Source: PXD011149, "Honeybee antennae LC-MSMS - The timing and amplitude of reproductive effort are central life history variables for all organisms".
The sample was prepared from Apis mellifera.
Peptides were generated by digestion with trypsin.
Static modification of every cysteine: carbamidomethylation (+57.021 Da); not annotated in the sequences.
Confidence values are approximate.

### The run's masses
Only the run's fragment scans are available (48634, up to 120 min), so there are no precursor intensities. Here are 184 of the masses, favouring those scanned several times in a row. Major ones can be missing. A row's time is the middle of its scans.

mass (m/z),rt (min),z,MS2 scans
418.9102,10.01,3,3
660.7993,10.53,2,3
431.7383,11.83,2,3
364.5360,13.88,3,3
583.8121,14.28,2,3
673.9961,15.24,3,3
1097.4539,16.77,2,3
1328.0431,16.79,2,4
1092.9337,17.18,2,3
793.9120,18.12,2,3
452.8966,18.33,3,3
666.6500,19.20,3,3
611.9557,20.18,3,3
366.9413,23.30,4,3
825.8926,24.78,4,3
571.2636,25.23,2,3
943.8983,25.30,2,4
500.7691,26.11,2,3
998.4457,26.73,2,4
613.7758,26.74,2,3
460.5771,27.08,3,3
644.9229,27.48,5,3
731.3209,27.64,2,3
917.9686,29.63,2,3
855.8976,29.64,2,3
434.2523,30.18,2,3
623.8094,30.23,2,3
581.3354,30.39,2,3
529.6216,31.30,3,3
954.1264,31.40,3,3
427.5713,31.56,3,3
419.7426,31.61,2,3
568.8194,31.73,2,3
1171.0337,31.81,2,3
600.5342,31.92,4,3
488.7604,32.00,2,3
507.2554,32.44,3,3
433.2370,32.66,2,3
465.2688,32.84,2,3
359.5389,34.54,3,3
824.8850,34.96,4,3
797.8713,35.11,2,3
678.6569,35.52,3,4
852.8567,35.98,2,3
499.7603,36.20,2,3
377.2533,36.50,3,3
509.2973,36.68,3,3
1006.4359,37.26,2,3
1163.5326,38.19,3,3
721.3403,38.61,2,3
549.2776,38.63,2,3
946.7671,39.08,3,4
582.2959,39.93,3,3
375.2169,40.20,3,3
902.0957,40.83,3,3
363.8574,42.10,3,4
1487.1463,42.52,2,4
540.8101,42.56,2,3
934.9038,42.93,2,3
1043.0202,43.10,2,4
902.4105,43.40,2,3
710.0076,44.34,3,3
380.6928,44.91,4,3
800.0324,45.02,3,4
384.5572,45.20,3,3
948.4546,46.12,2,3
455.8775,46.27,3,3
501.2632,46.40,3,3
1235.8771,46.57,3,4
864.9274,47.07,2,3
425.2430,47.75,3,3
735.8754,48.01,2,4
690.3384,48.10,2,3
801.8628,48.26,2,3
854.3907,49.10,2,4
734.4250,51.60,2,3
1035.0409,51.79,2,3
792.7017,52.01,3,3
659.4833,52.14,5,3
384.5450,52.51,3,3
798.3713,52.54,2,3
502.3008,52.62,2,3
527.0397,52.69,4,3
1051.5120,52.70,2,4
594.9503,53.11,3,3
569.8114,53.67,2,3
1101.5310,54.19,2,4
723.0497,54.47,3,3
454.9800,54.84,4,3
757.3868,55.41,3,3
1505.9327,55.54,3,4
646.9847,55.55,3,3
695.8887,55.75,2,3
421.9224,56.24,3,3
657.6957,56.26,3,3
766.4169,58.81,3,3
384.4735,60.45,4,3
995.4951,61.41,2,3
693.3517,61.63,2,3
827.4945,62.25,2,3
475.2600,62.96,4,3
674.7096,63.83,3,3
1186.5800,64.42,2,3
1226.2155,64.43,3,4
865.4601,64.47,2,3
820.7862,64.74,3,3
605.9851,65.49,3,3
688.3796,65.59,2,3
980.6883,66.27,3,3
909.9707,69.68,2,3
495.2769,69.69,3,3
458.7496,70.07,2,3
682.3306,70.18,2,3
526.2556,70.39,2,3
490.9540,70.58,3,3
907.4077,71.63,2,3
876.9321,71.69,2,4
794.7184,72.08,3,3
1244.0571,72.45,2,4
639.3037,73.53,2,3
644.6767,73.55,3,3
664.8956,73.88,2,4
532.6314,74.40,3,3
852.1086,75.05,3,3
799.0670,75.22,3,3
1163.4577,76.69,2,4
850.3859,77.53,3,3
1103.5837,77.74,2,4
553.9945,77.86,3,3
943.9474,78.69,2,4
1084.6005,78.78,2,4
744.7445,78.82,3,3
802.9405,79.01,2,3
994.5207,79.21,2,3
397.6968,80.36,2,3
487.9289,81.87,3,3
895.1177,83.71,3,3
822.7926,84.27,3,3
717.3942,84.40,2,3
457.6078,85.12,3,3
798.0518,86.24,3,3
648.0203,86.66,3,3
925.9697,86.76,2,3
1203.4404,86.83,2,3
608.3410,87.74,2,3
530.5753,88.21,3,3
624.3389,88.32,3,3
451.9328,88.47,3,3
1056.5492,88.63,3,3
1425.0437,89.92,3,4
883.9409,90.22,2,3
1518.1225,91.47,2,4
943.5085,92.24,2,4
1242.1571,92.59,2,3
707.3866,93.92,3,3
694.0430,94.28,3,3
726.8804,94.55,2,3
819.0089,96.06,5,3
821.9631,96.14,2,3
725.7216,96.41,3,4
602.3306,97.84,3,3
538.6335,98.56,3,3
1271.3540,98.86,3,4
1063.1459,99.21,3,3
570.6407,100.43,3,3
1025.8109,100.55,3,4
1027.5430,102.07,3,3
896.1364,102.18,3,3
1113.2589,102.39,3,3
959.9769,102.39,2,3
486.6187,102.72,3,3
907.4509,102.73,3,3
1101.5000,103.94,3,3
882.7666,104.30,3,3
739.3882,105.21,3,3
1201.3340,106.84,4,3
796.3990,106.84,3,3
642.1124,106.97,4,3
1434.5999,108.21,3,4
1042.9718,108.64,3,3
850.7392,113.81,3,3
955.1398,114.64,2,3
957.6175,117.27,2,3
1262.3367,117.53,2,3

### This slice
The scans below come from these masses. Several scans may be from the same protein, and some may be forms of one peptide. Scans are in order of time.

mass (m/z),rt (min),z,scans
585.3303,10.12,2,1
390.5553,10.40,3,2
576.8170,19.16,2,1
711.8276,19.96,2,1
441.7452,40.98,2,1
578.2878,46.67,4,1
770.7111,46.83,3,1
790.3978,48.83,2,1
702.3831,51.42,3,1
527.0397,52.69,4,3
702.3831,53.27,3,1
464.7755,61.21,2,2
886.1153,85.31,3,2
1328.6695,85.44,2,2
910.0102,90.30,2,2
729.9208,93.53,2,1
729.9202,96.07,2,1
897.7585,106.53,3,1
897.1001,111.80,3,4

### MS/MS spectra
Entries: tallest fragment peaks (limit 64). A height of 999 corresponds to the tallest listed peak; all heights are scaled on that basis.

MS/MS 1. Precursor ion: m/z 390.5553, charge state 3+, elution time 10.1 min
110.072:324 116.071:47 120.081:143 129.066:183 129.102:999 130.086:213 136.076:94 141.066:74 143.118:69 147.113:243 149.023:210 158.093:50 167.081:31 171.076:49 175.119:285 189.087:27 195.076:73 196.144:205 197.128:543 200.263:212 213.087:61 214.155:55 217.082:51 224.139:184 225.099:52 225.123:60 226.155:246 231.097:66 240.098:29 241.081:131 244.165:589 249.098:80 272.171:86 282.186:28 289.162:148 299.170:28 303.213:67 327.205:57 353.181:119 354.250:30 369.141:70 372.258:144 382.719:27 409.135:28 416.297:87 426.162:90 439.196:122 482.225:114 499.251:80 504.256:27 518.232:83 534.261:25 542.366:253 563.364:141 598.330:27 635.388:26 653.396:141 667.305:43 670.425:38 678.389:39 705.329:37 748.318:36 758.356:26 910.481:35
Peak identities:
129.102: y1-H2O
130.086: y1-NH3
147.113: y1
214.155: a2
224.139: b2-H2O
225.123: b2-NH3
226.155: y2-H2O
244.165: y2
299.170: internal QGL
327.205: y6-NH3 2+
353.181: b3-H2O
354.250: y3-H2O
372.258: y3
482.225: b4-H2O
542.366: y5
653.396: y6-NH3
667.305: b6-H2O
670.425: y6
Putative peptide: QLEEQGLKPK
Assignment confidence: 99%
Competing matches: nothing close
Source protein: carbonyl reductase (NADPH) (LOC551072, A0A7M7GWA9)

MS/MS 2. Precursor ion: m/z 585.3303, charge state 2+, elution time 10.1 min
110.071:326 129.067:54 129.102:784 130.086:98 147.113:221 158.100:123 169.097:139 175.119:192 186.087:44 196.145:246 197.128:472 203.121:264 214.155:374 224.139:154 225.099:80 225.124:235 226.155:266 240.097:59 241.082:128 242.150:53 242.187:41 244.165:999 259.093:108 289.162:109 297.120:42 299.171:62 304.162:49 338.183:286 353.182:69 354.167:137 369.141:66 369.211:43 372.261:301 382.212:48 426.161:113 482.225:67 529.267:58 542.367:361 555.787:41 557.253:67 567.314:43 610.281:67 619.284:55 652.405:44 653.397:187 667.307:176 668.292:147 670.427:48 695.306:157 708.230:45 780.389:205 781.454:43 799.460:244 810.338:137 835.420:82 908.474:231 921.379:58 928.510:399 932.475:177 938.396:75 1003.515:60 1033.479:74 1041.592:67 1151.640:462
The same neutral mass as scan 1, at another charge and at about the same time. The peaks in common include that scan's y1, y2, y3, y5 and y6.
Peak identities:
129.102: y1-H2O
130.086: y1-NH3
147.113: y1
186.087: internal QG
214.155: a2
224.139: b2-H2O
225.124: b2-NH3
226.155: y2-H2O
241.082: internal EE-H2O
242.150: b2
242.187: internal LK
244.165: y2
259.093: internal EE
299.171: internal QGL
353.182: b3-H2O
354.167: b3-NH3
372.261: y3
482.225: b4-H2O
542.367: y5
610.281: b5-H2O
653.397: y6-NH3
667.307: b6-H2O
668.292: b6-NH3
670.427: y6
780.389: b7-H2O
781.454: y7-H2O
799.460: y7
928.510: y8
1041.592: y9
Putative peptide: QLEEQGLKPK
Assignment confidence: 99%
Competing matches: nothing close
Source protein: carbonyl reductase (NADPH) (LOC551072, A0A7M7GWA9)

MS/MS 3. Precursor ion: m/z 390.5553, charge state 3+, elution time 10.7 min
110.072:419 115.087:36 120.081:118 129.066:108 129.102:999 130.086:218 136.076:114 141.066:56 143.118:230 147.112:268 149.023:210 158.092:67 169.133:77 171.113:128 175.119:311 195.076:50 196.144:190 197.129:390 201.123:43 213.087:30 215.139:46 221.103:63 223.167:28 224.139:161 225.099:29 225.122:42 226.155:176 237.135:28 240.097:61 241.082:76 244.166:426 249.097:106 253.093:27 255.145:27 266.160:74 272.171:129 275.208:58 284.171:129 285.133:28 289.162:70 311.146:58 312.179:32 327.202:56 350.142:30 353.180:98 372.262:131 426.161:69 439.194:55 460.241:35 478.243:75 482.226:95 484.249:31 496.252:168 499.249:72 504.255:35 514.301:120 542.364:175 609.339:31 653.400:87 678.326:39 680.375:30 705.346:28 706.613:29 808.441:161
Same precursor as scan 1. Shared peaks include that scan's y1, y2, y3 and y5.
Peak identities:
129.102: y1-H2O
130.086: y1-NH3
147.112: y1
224.139: b2-H2O
225.122: b2-NH3
226.155: y2-H2O
244.166: y2
327.202: y6-NH3 2+
353.180: b3-H2O
372.262: y3
482.226: b4-H2O
542.364: y5
653.400: y6-NH3
Putative peptide: QLEEQGLKPK
Assignment confidence: 90%
Competing matches: nothing close
Source protein: carbonyl reductase (NADPH) (LOC551072, A0A7M7GWA9)

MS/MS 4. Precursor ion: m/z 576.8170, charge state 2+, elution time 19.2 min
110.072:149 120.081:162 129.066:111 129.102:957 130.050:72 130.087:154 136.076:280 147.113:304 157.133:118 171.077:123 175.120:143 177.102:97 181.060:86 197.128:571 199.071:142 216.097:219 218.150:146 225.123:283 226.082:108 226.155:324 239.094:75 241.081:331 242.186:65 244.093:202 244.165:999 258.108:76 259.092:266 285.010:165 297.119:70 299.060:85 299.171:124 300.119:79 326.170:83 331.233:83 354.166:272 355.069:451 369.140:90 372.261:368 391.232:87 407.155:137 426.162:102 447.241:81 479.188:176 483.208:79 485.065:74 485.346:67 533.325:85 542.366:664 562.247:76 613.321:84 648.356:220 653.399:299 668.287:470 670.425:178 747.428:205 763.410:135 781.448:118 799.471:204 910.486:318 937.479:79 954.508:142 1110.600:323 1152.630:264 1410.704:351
Against scan 1, the neutral mass is about 17.02 Da lighter. The peaks in common include scan 1's y1, y2, y3, y5 and y6.
Peak identities:
129.102: y1-H2O
130.087: y1-NH3
147.113: y1
197.128: a2
225.123: b2
226.155: y2-H2O
241.081: internal EE-H2O
242.186: internal LK
244.165: y2
258.108: internal EQ
259.092: internal EE
299.171: internal QGL
326.170: a3
354.166: b3
372.261: y3
391.232: y7-H2O 2+
483.208: b4
485.346: y4
542.366: y5
653.399: y6-NH3
668.287: b6
670.425: y6
799.471: y7
1152.630: prec
Putative peptide: (pyro)-QLEEQGLKPK
Assignment confidence: 99%
Competing matches: nothing close
Source protein: carbonyl reductase (NADPH) (LOC551072, A0A7M7GWA9)

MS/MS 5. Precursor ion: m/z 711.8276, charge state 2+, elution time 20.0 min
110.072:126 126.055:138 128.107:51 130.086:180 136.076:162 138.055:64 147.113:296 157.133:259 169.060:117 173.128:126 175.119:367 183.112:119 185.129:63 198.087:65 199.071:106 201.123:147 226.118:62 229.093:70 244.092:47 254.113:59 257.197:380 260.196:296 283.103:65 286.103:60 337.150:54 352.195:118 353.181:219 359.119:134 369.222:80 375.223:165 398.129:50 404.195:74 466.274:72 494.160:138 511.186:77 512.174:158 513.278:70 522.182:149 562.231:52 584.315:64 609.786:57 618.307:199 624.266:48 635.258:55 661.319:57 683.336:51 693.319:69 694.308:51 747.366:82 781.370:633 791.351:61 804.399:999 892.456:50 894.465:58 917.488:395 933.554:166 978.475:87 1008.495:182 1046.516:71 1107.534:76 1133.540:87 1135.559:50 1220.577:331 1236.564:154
Peak identities:
130.086: y1-NH3
136.076: immonium Y
147.113: y1
169.060: b2-H2O
229.093: internal GGN
244.092: b3
260.196: y2
283.103: b4-H2O
359.119: internal NED
375.223: y3
398.129: b5-NH3
511.186: b6-H2O
512.174: b6-NH3
522.182: internal YNED
609.786: y11-H2O 2+
618.307: y5
624.266: b7-H2O
781.370: y6
1008.495: y8
Putative peptide: EGGGNNIYNEDIK
Assignment confidence: 99%
Competing matches: nothing close
Source protein: Glutathione synthetase (411372, A0A7M7R5G2)
Probable second peptide in the scan: VTSSEIGYAGSPPR, charge 2, m/z 710.86; its peaks: y1 175.119, b2 201.123, y3 369.222, y5 513.278, y6 584.315, y8 804.399

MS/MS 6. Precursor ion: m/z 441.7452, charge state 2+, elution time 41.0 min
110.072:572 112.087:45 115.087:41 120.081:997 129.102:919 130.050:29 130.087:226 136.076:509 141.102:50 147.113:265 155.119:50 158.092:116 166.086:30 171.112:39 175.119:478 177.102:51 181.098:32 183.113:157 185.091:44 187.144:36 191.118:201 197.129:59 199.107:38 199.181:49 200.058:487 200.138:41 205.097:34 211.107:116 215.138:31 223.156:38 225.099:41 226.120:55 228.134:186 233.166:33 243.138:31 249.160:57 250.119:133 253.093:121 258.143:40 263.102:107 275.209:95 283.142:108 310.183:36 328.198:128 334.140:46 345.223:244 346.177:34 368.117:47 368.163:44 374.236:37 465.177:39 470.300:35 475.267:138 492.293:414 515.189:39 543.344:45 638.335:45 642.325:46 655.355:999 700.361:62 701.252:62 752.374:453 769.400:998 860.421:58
Peak identities:
112.087: immonium R-NH3
120.081: immonium F
136.076: immonium Y
158.092: y1-NH3
171.112: internal GL
175.119: y1
177.102: internal FG-CO
200.138: a2
205.097: internal FG
211.107: b2-NH3
228.134: b2
328.198: y3-NH3
345.223: y3
368.163: internal YFG
475.267: y4-NH3
492.293: y4
638.335: y5-NH3
655.355: y5
752.374: y6-NH3
769.400: y6
Putative peptide: INYFGLR
Assignment confidence: 95%
Competing matches: nothing close
Source protein: carbonyl reductase (NADPH) (LOC551072, A0A7M7GWA9)

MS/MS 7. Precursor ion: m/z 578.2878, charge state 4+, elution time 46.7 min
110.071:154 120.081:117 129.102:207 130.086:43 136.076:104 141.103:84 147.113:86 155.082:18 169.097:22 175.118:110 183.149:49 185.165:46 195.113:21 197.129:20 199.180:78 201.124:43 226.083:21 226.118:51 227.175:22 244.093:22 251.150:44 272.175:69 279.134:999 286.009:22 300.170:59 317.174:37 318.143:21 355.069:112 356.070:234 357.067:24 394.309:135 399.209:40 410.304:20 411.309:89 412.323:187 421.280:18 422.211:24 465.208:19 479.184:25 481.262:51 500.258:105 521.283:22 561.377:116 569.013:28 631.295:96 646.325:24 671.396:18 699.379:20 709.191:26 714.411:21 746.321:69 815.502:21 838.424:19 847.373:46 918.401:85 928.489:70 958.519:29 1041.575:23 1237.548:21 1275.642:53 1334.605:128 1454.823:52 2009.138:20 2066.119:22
Peak identities:
110.071: immonium H
136.076: immonium Y
175.118: y1
226.083: b2-H2O
244.093: b2
318.143: internal PGY
399.209: y3
422.211: internal NAVH
500.258: y4
631.295: y5
746.321: y6
847.373: y7
918.401: y8
958.519: b9-H2O
1237.548: y11
1275.642: b12-H2O
1334.605: y12
Putative peptide: QDLVVNAVHPGYVATDMTSHR
Assignment confidence: 99%
Competing matches: nothing close
Source protein: carbonyl reductase (NADPH) (LOC551072, A0A7M7GWA9)

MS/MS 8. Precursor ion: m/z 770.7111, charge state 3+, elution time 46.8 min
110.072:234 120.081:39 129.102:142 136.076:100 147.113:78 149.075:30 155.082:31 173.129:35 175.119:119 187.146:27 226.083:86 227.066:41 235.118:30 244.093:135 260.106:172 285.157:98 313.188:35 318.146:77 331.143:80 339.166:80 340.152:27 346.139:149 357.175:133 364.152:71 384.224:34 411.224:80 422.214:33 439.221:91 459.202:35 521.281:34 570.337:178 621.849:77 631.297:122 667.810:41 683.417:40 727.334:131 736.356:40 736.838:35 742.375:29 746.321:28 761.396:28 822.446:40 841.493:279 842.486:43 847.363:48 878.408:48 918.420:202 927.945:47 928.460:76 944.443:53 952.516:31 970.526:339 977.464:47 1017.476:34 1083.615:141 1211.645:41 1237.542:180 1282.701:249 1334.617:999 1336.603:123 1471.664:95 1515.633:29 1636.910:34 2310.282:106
The same neutral mass as scan 7, in a different charge state and at about the same time. Recurring here: that scan's b2, y1, y5, y6, y7, y8, y11 and y12.
Peak identities:
110.072: immonium H
136.076: immonium Y
155.082: internal PG
175.119: y1
226.083: b2-H2O
227.066: b2-NH3
235.118: internal HP
244.093: b2
285.157: internal VNA
313.188: internal VVN
318.146: internal PGY
339.166: b3-H2O
340.152: b3-NH3
357.175: b3
384.224: internal VVNA
422.214: internal NAVH
439.221: b4-NH3
631.297: y5
667.810: y12 2+
727.334: y13-H2O 2+
746.321: y6
822.446: b8-NH3
847.363: y7
878.408: y16 2+
918.420: y8
927.945: y17 2+
1017.476: y9
1237.542: y11
1334.617: y12
1471.664: y13
Putative peptide: QDLVVNAVHPGYVATDMTSHR
Assignment confidence: 90%
Competing matches: nothing close
Source protein: carbonyl reductase (NADPH) (LOC551072, A0A7M7GWA9)
Probable second peptide in the scan: MQAQIEGTLPQLGR, charge 2, m/z 771.41; its peaks: b2 260.106, b3 331.143, b4 459.202, y5 570.337, y6 683.417, y8 841.493, y9 970.526, y10 1083.615, y12 1282.701

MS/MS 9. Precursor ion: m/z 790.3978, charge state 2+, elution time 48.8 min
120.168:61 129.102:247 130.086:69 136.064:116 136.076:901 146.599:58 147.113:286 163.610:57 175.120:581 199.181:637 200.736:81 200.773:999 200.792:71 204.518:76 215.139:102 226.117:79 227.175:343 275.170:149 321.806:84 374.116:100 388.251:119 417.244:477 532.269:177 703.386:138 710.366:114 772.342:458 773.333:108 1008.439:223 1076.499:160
Peak identities:
129.102: y1-H2O
130.086: y1-NH3
136.076: immonium Y
147.113: y1
199.181: a2
227.175: b2
275.170: y3
374.116: internal DEE
388.251: y4
703.386: y7
1076.499: y10
Putative peptide: LIYNDEESDILAGK
Assignment confidence: 90%
Competing matches: nothing close
Source protein: Malectin (LOC727596, A0A7M7LN38)

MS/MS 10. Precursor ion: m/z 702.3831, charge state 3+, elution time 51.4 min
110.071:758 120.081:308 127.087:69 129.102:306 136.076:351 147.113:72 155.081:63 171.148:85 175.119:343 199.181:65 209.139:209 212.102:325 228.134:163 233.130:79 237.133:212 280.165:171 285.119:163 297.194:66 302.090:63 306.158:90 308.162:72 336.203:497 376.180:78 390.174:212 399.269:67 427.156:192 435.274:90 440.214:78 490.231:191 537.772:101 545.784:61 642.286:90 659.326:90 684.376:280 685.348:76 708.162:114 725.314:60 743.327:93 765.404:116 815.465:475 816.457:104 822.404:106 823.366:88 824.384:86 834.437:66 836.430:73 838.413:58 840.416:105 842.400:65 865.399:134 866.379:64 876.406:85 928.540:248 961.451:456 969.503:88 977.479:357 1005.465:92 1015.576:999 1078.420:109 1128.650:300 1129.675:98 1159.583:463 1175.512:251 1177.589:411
Peak identities:
110.071: immonium H
171.148: a2
175.119: y1
209.139: internal VH-CO
237.133: internal VH
336.203: b3
435.274: b4
545.784: b11 2+
684.376: y6-H2O
685.348: y6-NH3
815.465: y7
822.404: b9-H2O
840.416: b9
928.540: y8
977.479: b10
1015.576: y9
1128.650: y10
1159.583: b12-H2O
1177.589: b12
Putative peptide: VVHVSSSSGHLSLIPSETLR
Assignment confidence: 90%
Competing matches: nothing close
Source protein: carbonyl reductase (NADPH) (LOC551072, A0A7M7GWA9)

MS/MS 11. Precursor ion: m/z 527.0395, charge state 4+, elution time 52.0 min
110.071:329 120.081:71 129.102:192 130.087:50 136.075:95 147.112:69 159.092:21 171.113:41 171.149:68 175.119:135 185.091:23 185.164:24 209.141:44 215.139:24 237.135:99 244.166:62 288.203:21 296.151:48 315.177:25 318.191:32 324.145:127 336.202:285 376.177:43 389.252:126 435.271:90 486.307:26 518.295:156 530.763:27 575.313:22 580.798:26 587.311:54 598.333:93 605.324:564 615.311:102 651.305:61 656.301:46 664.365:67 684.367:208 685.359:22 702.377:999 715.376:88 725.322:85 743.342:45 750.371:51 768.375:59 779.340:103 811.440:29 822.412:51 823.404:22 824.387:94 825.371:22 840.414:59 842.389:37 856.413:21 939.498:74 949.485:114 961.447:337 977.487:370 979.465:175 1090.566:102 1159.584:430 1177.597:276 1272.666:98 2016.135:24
Same neutral mass as scan 10, in a different charge state. Shared peaks include that scan's b3, b4, b9, b10, b12 and y1.
Peak identities:
110.071: immonium H
171.149: a2
175.119: y1
185.091: internal PS
209.141: internal VH-CO
215.139: internal TL
237.135: internal VH
288.203: y2
318.191: b3-H2O
336.202: b3
389.252: y3
435.271: b4
518.295: y4
587.311: y5-H2O
605.324: y5
684.367: y6-H2O
685.359: y6-NH3
702.377: y6
822.412: b9-H2O
840.414: b9
949.485: a10
977.487: b10
1090.566: b11
1159.584: b12-H2O
1177.597: b12
1272.666: b13-H2O
Putative peptide: VVHVSSSSGHLSLIPSETLR
Assignment confidence: 99%
Competing matches: nothing close
Source protein: carbonyl reductase (NADPH) (LOC551072, A0A7M7GWA9)

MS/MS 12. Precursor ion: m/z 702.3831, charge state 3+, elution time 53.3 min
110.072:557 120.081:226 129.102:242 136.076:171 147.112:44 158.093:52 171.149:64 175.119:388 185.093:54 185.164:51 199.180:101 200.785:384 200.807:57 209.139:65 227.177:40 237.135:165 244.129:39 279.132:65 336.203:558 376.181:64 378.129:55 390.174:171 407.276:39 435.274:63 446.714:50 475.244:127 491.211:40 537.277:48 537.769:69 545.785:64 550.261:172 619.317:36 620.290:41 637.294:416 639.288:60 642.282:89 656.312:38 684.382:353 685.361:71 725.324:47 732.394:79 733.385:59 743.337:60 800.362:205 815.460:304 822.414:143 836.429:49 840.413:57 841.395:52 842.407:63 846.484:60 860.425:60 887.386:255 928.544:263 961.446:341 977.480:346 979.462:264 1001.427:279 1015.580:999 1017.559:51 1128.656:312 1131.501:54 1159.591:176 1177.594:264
Same precursor as scan 10, but 2 min later. Shared peaks include that scan's b10, b11 2+, b12, y1, y7, y8, y9 and y10.
Peak identities:
110.072: immonium H
158.093: y1-NH3
171.149: a2
175.119: y1
185.093: internal PS
209.139: internal VH-CO
237.135: internal VH
336.203: b3
407.276: a4
435.274: b4
545.785: b11 2+
815.460: y7
822.414: b9-H2O
840.413: b9
928.544: y8
977.480: b10
1015.580: y9
1128.656: y10
1159.591: b12-H2O
1177.594: b12
Putative peptide: VVHVSSSSGHLSLIPSETLR
Assignment confidence: 90%
Competing matches: nothing close
Source protein: carbonyl reductase (NADPH) (LOC551072, A0A7M7GWA9)
Probable second peptide in the scan: LLKDDFLQQNSYSPYDR, charge 3, m/z 701.35; its peaks: b2 227.177, y4 550.261, y5 637.294, b6 732.394, y6 800.362, y7 887.386, y8 1001.427

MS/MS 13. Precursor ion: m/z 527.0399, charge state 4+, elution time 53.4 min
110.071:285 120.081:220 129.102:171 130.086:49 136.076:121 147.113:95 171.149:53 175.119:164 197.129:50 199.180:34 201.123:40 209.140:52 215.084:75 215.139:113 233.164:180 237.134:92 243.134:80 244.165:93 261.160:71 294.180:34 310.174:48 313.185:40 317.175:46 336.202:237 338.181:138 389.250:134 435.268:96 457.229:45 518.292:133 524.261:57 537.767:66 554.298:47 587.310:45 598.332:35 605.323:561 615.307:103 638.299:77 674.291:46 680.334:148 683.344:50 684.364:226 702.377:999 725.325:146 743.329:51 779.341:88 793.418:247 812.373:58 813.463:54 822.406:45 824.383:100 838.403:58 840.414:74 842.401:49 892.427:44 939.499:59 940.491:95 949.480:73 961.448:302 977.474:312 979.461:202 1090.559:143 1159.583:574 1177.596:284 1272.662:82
The same precursor as scan 11. Recurring here: scan 11's b10, b11, b12, y1, y3, y4, y5 and y6.
Peak identities:
110.071: immonium H
171.149: a2
175.119: y1
197.129: internal TL-H2O
201.123: internal LS
209.140: internal VH-CO
215.139: internal TL
237.134: internal VH
336.202: b3
338.181: internal HLS
389.250: y3
435.268: b4
518.292: y4
587.310: y5-H2O
605.323: y5
684.364: y6-H2O
702.377: y6
822.406: b9-H2O
840.414: b9
949.480: a10
977.474: b10
1090.559: b11
1159.583: b12-H2O
1177.596: b12
1272.662: b13-H2O
Putative peptide: VVHVSSSSGHLSLIPSETLR
Assignment confidence: 99%
Competing matches: nothing close
Source protein: carbonyl reductase (NADPH) (LOC551072, A0A7M7GWA9)

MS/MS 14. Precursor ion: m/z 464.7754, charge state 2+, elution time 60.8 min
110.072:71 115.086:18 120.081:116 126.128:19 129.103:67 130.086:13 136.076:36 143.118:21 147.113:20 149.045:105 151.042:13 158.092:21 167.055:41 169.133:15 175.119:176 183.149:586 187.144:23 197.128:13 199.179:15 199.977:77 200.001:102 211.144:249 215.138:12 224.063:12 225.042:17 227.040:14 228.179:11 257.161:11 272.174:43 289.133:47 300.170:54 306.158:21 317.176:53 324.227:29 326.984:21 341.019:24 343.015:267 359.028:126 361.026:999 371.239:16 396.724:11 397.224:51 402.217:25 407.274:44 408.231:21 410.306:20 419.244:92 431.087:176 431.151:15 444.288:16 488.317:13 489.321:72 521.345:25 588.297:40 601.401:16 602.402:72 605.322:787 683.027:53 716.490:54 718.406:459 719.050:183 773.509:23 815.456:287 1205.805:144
Peak identities:
158.092: y1-NH3
175.119: y1
183.149: a2
211.144: b2
272.174: internal IW-CO
289.133: y2-NH3
300.170: internal IW
306.158: y2
324.227: b3
397.224: internal PIW
402.217: y3-NH3
408.231: y6 2+
419.244: y3
588.297: y4-NH3
605.322: y4
718.406: y5
815.456: y6
Putative peptide: IPIWIMR
Assignment confidence: 99%
Competing matches: nothing close
Source protein: Uroporphyrinogen decarboxylase (LOC726501, A0A7M7L4T3)

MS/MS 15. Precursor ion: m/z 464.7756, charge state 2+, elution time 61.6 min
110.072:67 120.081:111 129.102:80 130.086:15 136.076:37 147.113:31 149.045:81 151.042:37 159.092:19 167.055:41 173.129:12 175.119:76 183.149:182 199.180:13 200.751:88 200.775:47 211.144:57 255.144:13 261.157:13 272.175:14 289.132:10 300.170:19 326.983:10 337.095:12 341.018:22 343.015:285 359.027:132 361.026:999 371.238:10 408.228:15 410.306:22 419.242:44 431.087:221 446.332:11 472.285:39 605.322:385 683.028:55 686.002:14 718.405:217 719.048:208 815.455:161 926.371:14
The same precursor as scan 14. Recurring here: scan 14's b2, y1, y3, y4, y5, y6 and y6 2+.
Peak identities:
159.092: immonium W
175.119: y1
183.149: a2
211.144: b2
289.132: y2-NH3
408.228: y6 2+
419.242: y3
605.322: y4
718.405: y5
815.455: y6
Putative peptide: IPIWIMR
Assignment confidence: 98%
Competing matches: nothing close
Source protein: Uroporphyrinogen decarboxylase (LOC726501, A0A7M7L4T3)

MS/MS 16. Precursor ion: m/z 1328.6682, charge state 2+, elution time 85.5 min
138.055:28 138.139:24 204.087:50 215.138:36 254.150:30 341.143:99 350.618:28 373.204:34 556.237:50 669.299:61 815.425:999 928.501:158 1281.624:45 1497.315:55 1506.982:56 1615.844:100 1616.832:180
Peak identities:
215.138: internal TL
254.150: b3-H2O
341.143: internal PDQ
373.204: b4
556.237: internal PENTN
815.425: y7
928.501: y8
1615.844: y14
Putative peptide: GTLTPDQGAEAPVFCALLPENTNIK
Assignment confidence: 60%
Competing matches: something unlisted [40%]
Source protein: carbonyl reductase (NADPH) (LOC551072, A0A7M7GWA9), if the peptide is right

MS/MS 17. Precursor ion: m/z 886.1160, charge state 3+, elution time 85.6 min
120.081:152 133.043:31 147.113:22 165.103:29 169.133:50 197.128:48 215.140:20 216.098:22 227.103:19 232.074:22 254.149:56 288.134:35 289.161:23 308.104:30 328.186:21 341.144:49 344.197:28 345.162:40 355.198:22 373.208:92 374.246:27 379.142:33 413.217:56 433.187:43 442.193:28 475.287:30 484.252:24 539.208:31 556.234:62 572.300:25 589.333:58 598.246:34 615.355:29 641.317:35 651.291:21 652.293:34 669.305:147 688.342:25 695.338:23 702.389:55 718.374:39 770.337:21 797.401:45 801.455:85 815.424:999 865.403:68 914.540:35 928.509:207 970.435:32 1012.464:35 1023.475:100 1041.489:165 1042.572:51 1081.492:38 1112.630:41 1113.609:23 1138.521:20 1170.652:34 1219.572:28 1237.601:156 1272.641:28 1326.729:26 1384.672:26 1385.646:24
Peak identities:
120.081: immonium F
133.043: immonium C(cam)
147.113: y1
169.133: internal PV-CO
197.128: internal PV
215.140: internal TL
216.098: internal NT
227.103: internal PE
232.074: internal CA
254.149: b3-H2O
308.104: internal FC
341.144: internal PDQ
344.197: internal PVF
345.162: internal CAL
355.198: b4-H2O
373.208: b4
374.246: y3
379.142: internal FCA
442.193: internal TPDQ
475.287: y4
556.234: internal PENTN
572.300: y5-NH3
589.333: y5
598.246: internal PDQGAE
695.338: b7-H2O
718.374: y6
815.424: y7
928.509: y8
970.435: b10
1023.475: b11-H2O
1041.489: b11
1112.630: y10
1138.521: b12
1237.601: b13
1384.672: b14
Putative peptide: GTLTPDQGAEAPVFCALLPENTNIK
Assignment confidence: 99%
Competing matches: nothing close
Source protein: carbonyl reductase (NADPH) (LOC551072, A0A7M7GWA9)

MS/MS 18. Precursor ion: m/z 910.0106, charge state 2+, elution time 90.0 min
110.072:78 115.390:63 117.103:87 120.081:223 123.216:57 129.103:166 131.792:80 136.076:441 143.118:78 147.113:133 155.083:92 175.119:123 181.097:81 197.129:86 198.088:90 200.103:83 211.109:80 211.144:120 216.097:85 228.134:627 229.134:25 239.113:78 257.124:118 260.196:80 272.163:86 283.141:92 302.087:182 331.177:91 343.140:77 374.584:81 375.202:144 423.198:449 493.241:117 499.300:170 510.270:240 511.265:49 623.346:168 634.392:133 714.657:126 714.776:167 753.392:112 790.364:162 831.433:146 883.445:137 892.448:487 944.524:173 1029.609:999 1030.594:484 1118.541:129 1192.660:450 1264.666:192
Peak identities:
120.081: immonium F
129.103: y1-H2O
136.076: immonium Y
147.113: y1
211.109: b2-NH3
228.134: b2
260.196: y2
283.141: internal PNA
375.202: internal NIF
510.270: internal PNALN
623.346: internal PNALNI
634.392: y5
1029.609: y9
Putative peptide: VQQSLAYPNALNIFLK
Assignment confidence: 90%
Competing matches: nothing close
Source protein: Glutathione synthetase (411372, A0A7M7R5G2)

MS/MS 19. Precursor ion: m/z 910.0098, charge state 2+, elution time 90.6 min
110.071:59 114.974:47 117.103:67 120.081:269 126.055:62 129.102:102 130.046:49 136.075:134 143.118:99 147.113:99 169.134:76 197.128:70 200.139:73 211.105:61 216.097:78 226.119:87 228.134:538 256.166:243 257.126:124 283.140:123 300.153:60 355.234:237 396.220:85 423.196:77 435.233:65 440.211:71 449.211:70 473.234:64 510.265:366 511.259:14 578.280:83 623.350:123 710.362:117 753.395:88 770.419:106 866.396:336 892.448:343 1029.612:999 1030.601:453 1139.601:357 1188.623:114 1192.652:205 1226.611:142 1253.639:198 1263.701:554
Same precursor as scan 18. The peaks in common include scan 18's b2, y1 and y9.
Peak identities:
120.081: immonium F
129.102: y1-H2O
136.075: immonium Y
147.113: y1
200.139: a2
211.105: b2-NH3
228.134: b2
283.140: internal PNA
510.265: internal PNALN
623.350: internal PNALNI
1029.612: y9
1263.701: y11
Putative peptide: VQQSLAYPNALNIFLK
Assignment confidence: 90%
Competing matches: nothing close
Source protein: Glutathione synthetase (411372, A0A7M7R5G2)

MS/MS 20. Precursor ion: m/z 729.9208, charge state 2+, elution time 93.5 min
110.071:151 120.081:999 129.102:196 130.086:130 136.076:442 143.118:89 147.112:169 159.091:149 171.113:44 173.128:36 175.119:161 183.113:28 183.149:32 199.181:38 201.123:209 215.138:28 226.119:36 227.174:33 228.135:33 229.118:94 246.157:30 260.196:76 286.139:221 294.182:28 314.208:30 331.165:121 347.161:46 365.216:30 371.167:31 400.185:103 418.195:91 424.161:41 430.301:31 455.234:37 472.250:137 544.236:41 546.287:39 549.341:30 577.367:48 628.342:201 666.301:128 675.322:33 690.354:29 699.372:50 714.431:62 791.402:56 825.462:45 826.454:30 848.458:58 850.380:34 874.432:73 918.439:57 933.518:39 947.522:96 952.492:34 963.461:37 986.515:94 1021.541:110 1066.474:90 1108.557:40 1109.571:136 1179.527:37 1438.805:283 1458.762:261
Peak identities:
120.081: immonium F
129.102: y1-H2O
130.086: y1-NH3
143.118: a2
147.112: y1
171.113: b2
286.139: b3
294.182: y2
365.216: y3
371.167: internal NNAA
549.341: y5
848.458: y8
947.522: y9
Putative peptide: GLDILVNNAAIAFK
Assignment confidence: 99%
Competing matches: nothing close
Source protein: carbonyl reductase (NADPH) (LOC551072, A0A7M7GWA9)

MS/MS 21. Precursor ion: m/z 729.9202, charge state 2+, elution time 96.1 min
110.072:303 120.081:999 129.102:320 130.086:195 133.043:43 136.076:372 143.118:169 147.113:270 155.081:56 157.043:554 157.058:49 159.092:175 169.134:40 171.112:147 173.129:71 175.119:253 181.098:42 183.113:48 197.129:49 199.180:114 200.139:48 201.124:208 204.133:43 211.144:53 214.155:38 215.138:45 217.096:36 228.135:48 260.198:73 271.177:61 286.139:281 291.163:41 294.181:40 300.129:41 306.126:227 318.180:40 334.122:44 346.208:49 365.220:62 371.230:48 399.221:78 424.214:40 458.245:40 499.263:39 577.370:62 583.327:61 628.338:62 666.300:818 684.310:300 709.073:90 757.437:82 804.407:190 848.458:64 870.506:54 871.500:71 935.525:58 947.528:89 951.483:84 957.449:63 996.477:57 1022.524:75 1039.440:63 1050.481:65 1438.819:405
The same precursor as scan 20, but 3 min later. Shared peaks include that scan's b2, b3, y1, y2, y3, y8 and y9.
Peak identities:
120.081: immonium F
129.102: y1-H2O
130.086: y1-NH3
143.118: a2
147.113: y1
171.112: b2
286.139: b3
294.181: y2
300.129: internal NNA
365.220: y3
371.230: a4
399.221: b4
848.458: y8
947.528: y9
Putative peptide: GLDILVNNAAIAFK
Assignment confidence: 99%
Competing matches: nothing close
Source protein: carbonyl reductase (NADPH) (LOC551072, A0A7M7GWA9)

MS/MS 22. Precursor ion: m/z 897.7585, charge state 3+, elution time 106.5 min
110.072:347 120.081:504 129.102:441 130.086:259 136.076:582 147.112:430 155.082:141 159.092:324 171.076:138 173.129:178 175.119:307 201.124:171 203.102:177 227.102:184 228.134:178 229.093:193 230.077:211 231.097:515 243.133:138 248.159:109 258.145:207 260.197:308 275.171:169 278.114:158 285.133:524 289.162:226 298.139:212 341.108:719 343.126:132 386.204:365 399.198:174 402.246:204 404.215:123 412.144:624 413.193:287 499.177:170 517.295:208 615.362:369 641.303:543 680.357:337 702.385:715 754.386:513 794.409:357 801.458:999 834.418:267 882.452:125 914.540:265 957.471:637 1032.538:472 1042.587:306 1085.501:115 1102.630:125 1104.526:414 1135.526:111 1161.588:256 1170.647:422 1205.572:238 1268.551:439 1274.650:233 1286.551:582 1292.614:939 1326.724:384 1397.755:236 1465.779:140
Peak identities:
110.072: immonium H
120.081: immonium F
129.102: y1-H2O
130.086: y1-NH3
136.076: immonium Y
147.112: y1
173.129: internal SI-CO
201.124: internal SI
230.077: internal DN
243.133: internal LE
258.145: y2-NH3
275.171: y2
278.114: internal YN
285.133: b2
386.204: y3-H2O
404.215: y3
413.193: b3
517.295: y4
641.303: b5
680.357: y5
754.386: b6
794.409: y6
957.471: y7
1085.501: b9
1104.526: y8
1135.526: b19-H2O 2+
1205.572: y9
1268.551: b11-H2O
1286.551: b11
1292.614: y10
Putative peptide: FHQLDITDDNSISTFYNYLEQK
Assignment confidence: 99%
Competing matches: nothing close
Source protein: carbonyl reductase (NADPH) (LOC551072, A0A7M7GWA9)

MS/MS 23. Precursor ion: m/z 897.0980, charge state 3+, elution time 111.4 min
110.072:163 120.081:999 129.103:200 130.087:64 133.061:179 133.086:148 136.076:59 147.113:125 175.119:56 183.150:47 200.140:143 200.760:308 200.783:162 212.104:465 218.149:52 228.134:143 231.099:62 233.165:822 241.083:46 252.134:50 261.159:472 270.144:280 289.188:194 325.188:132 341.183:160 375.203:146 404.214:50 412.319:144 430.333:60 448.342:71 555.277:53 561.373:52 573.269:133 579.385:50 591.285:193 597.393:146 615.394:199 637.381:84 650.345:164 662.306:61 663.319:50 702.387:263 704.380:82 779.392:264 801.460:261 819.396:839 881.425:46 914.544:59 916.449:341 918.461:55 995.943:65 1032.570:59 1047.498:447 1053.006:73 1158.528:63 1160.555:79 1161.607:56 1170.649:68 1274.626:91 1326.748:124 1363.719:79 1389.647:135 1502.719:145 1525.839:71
Peak identities:
110.072: immonium H
120.081: immonium F
129.103: y1-H2O
130.087: y1-NH3
147.113: y1
200.140: y2-H2O
212.104: internal NP
218.149: y2
228.134: internal LN
231.099: internal TE
233.165: a2
261.159: b2
289.188: y3
325.188: internal LNP
375.203: b3
404.214: y4
555.277: internal PNLTE
650.345: y6
779.392: y7
916.449: y8
995.943: y17 2+
1047.498: y9
1160.555: y10
1274.626: y11
1389.647: y12
1502.719: y13
Putative peptide: FLNPNLTEEELDNIMHEFVDAAK
Assignment confidence: 99%
Competing matches: nothing close
Source protein: carbonyl reductase (NADPH) (LOC551072, A0A7M7GWA9)

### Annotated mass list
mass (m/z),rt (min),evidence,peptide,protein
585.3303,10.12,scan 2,QLEEQGLKPK,carbonyl reductase (NADPH) (A0A7M7GWA9)
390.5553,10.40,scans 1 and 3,QLEEQGLKPK,carbonyl reductase (NADPH) (A0A7M7GWA9)
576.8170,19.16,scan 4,(pyro)-QLEEQGLKPK,carbonyl reductase (NADPH) (A0A7M7GWA9)
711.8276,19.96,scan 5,EGGGNNIYNEDIK,Glutathione synthetase (A0A7M7R5G2)
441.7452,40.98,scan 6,INYFGLR,carbonyl reductase (NADPH) (A0A7M7GWA9)
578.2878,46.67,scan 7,QDLVVNAVHPGYVATDMTSHR,carbonyl reductase (NADPH) (A0A7M7GWA9)
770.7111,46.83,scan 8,QDLVVNAVHPGYVATDMTSHR,carbonyl reductase (NADPH) (A0A7M7GWA9)
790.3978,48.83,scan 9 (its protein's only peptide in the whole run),LIYNDEESDILAGK,Malectin (A0A7M7LN38) (rests on one peptide)
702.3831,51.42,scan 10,VVHVSSSSGHLSLIPSETLR,carbonyl reductase (NADPH) (A0A7M7GWA9)
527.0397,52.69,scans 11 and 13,VVHVSSSSGHLSLIPSETLR,carbonyl reductase (NADPH) (A0A7M7GWA9)
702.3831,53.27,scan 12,VVHVSSSSGHLSLIPSETLR,carbonyl reductase (NADPH) (A0A7M7GWA9)
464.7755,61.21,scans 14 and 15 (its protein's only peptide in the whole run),IPIWIMR,Uroporphyrinogen decarboxylase (A0A7M7L4T3) (rests on one peptide)
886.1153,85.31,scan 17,GTLTPDQGAEAPVFCALLPENTNIK,carbonyl reductase (NADPH) (A0A7M7GWA9)
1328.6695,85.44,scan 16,GTLTPDQGAEAPVFCALLPENTNIK (uncertain),"carbonyl reductase (NADPH) (A0A7M7GWA9), if the peptide is right"
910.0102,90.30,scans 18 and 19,VQQSLAYPNALNIFLK,Glutathione synthetase (A0A7M7R5G2)
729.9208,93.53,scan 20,GLDILVNNAAIAFK,carbonyl reductase (NADPH) (A0A7M7GWA9)
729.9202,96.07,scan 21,GLDILVNNAAIAFK,carbonyl reductase (NADPH) (A0A7M7GWA9)
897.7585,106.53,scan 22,FHQLDITDDNSISTFYNYLEQK,carbonyl reductase (NADPH) (A0A7M7GWA9)
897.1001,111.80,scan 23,FLNPNLTEEELDNIMHEFVDAAK,carbonyl reductase (NADPH) (A0A7M7GWA9)

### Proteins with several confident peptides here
- Scans 1, 2, 3, 4, 6, 7, 8, 10, 11, 12, 13, 17, 20, 21, 22 and 23: 8 peptides of carbonyl reductase (NADPH) (LOC551072, A0A7M7GWA9). These scans cover residues 46-77, 80-93, 110-116, 132-151, 154-176 and 214-259 of its 277 residues. Scan 16 may belong here too.
- Scans 5, 18 and 19: 2 peptides of Glutathione synthetase (411372, A0A7M7R5G2). These scans cover residues 308-323 and 368-380 of its 481 residues.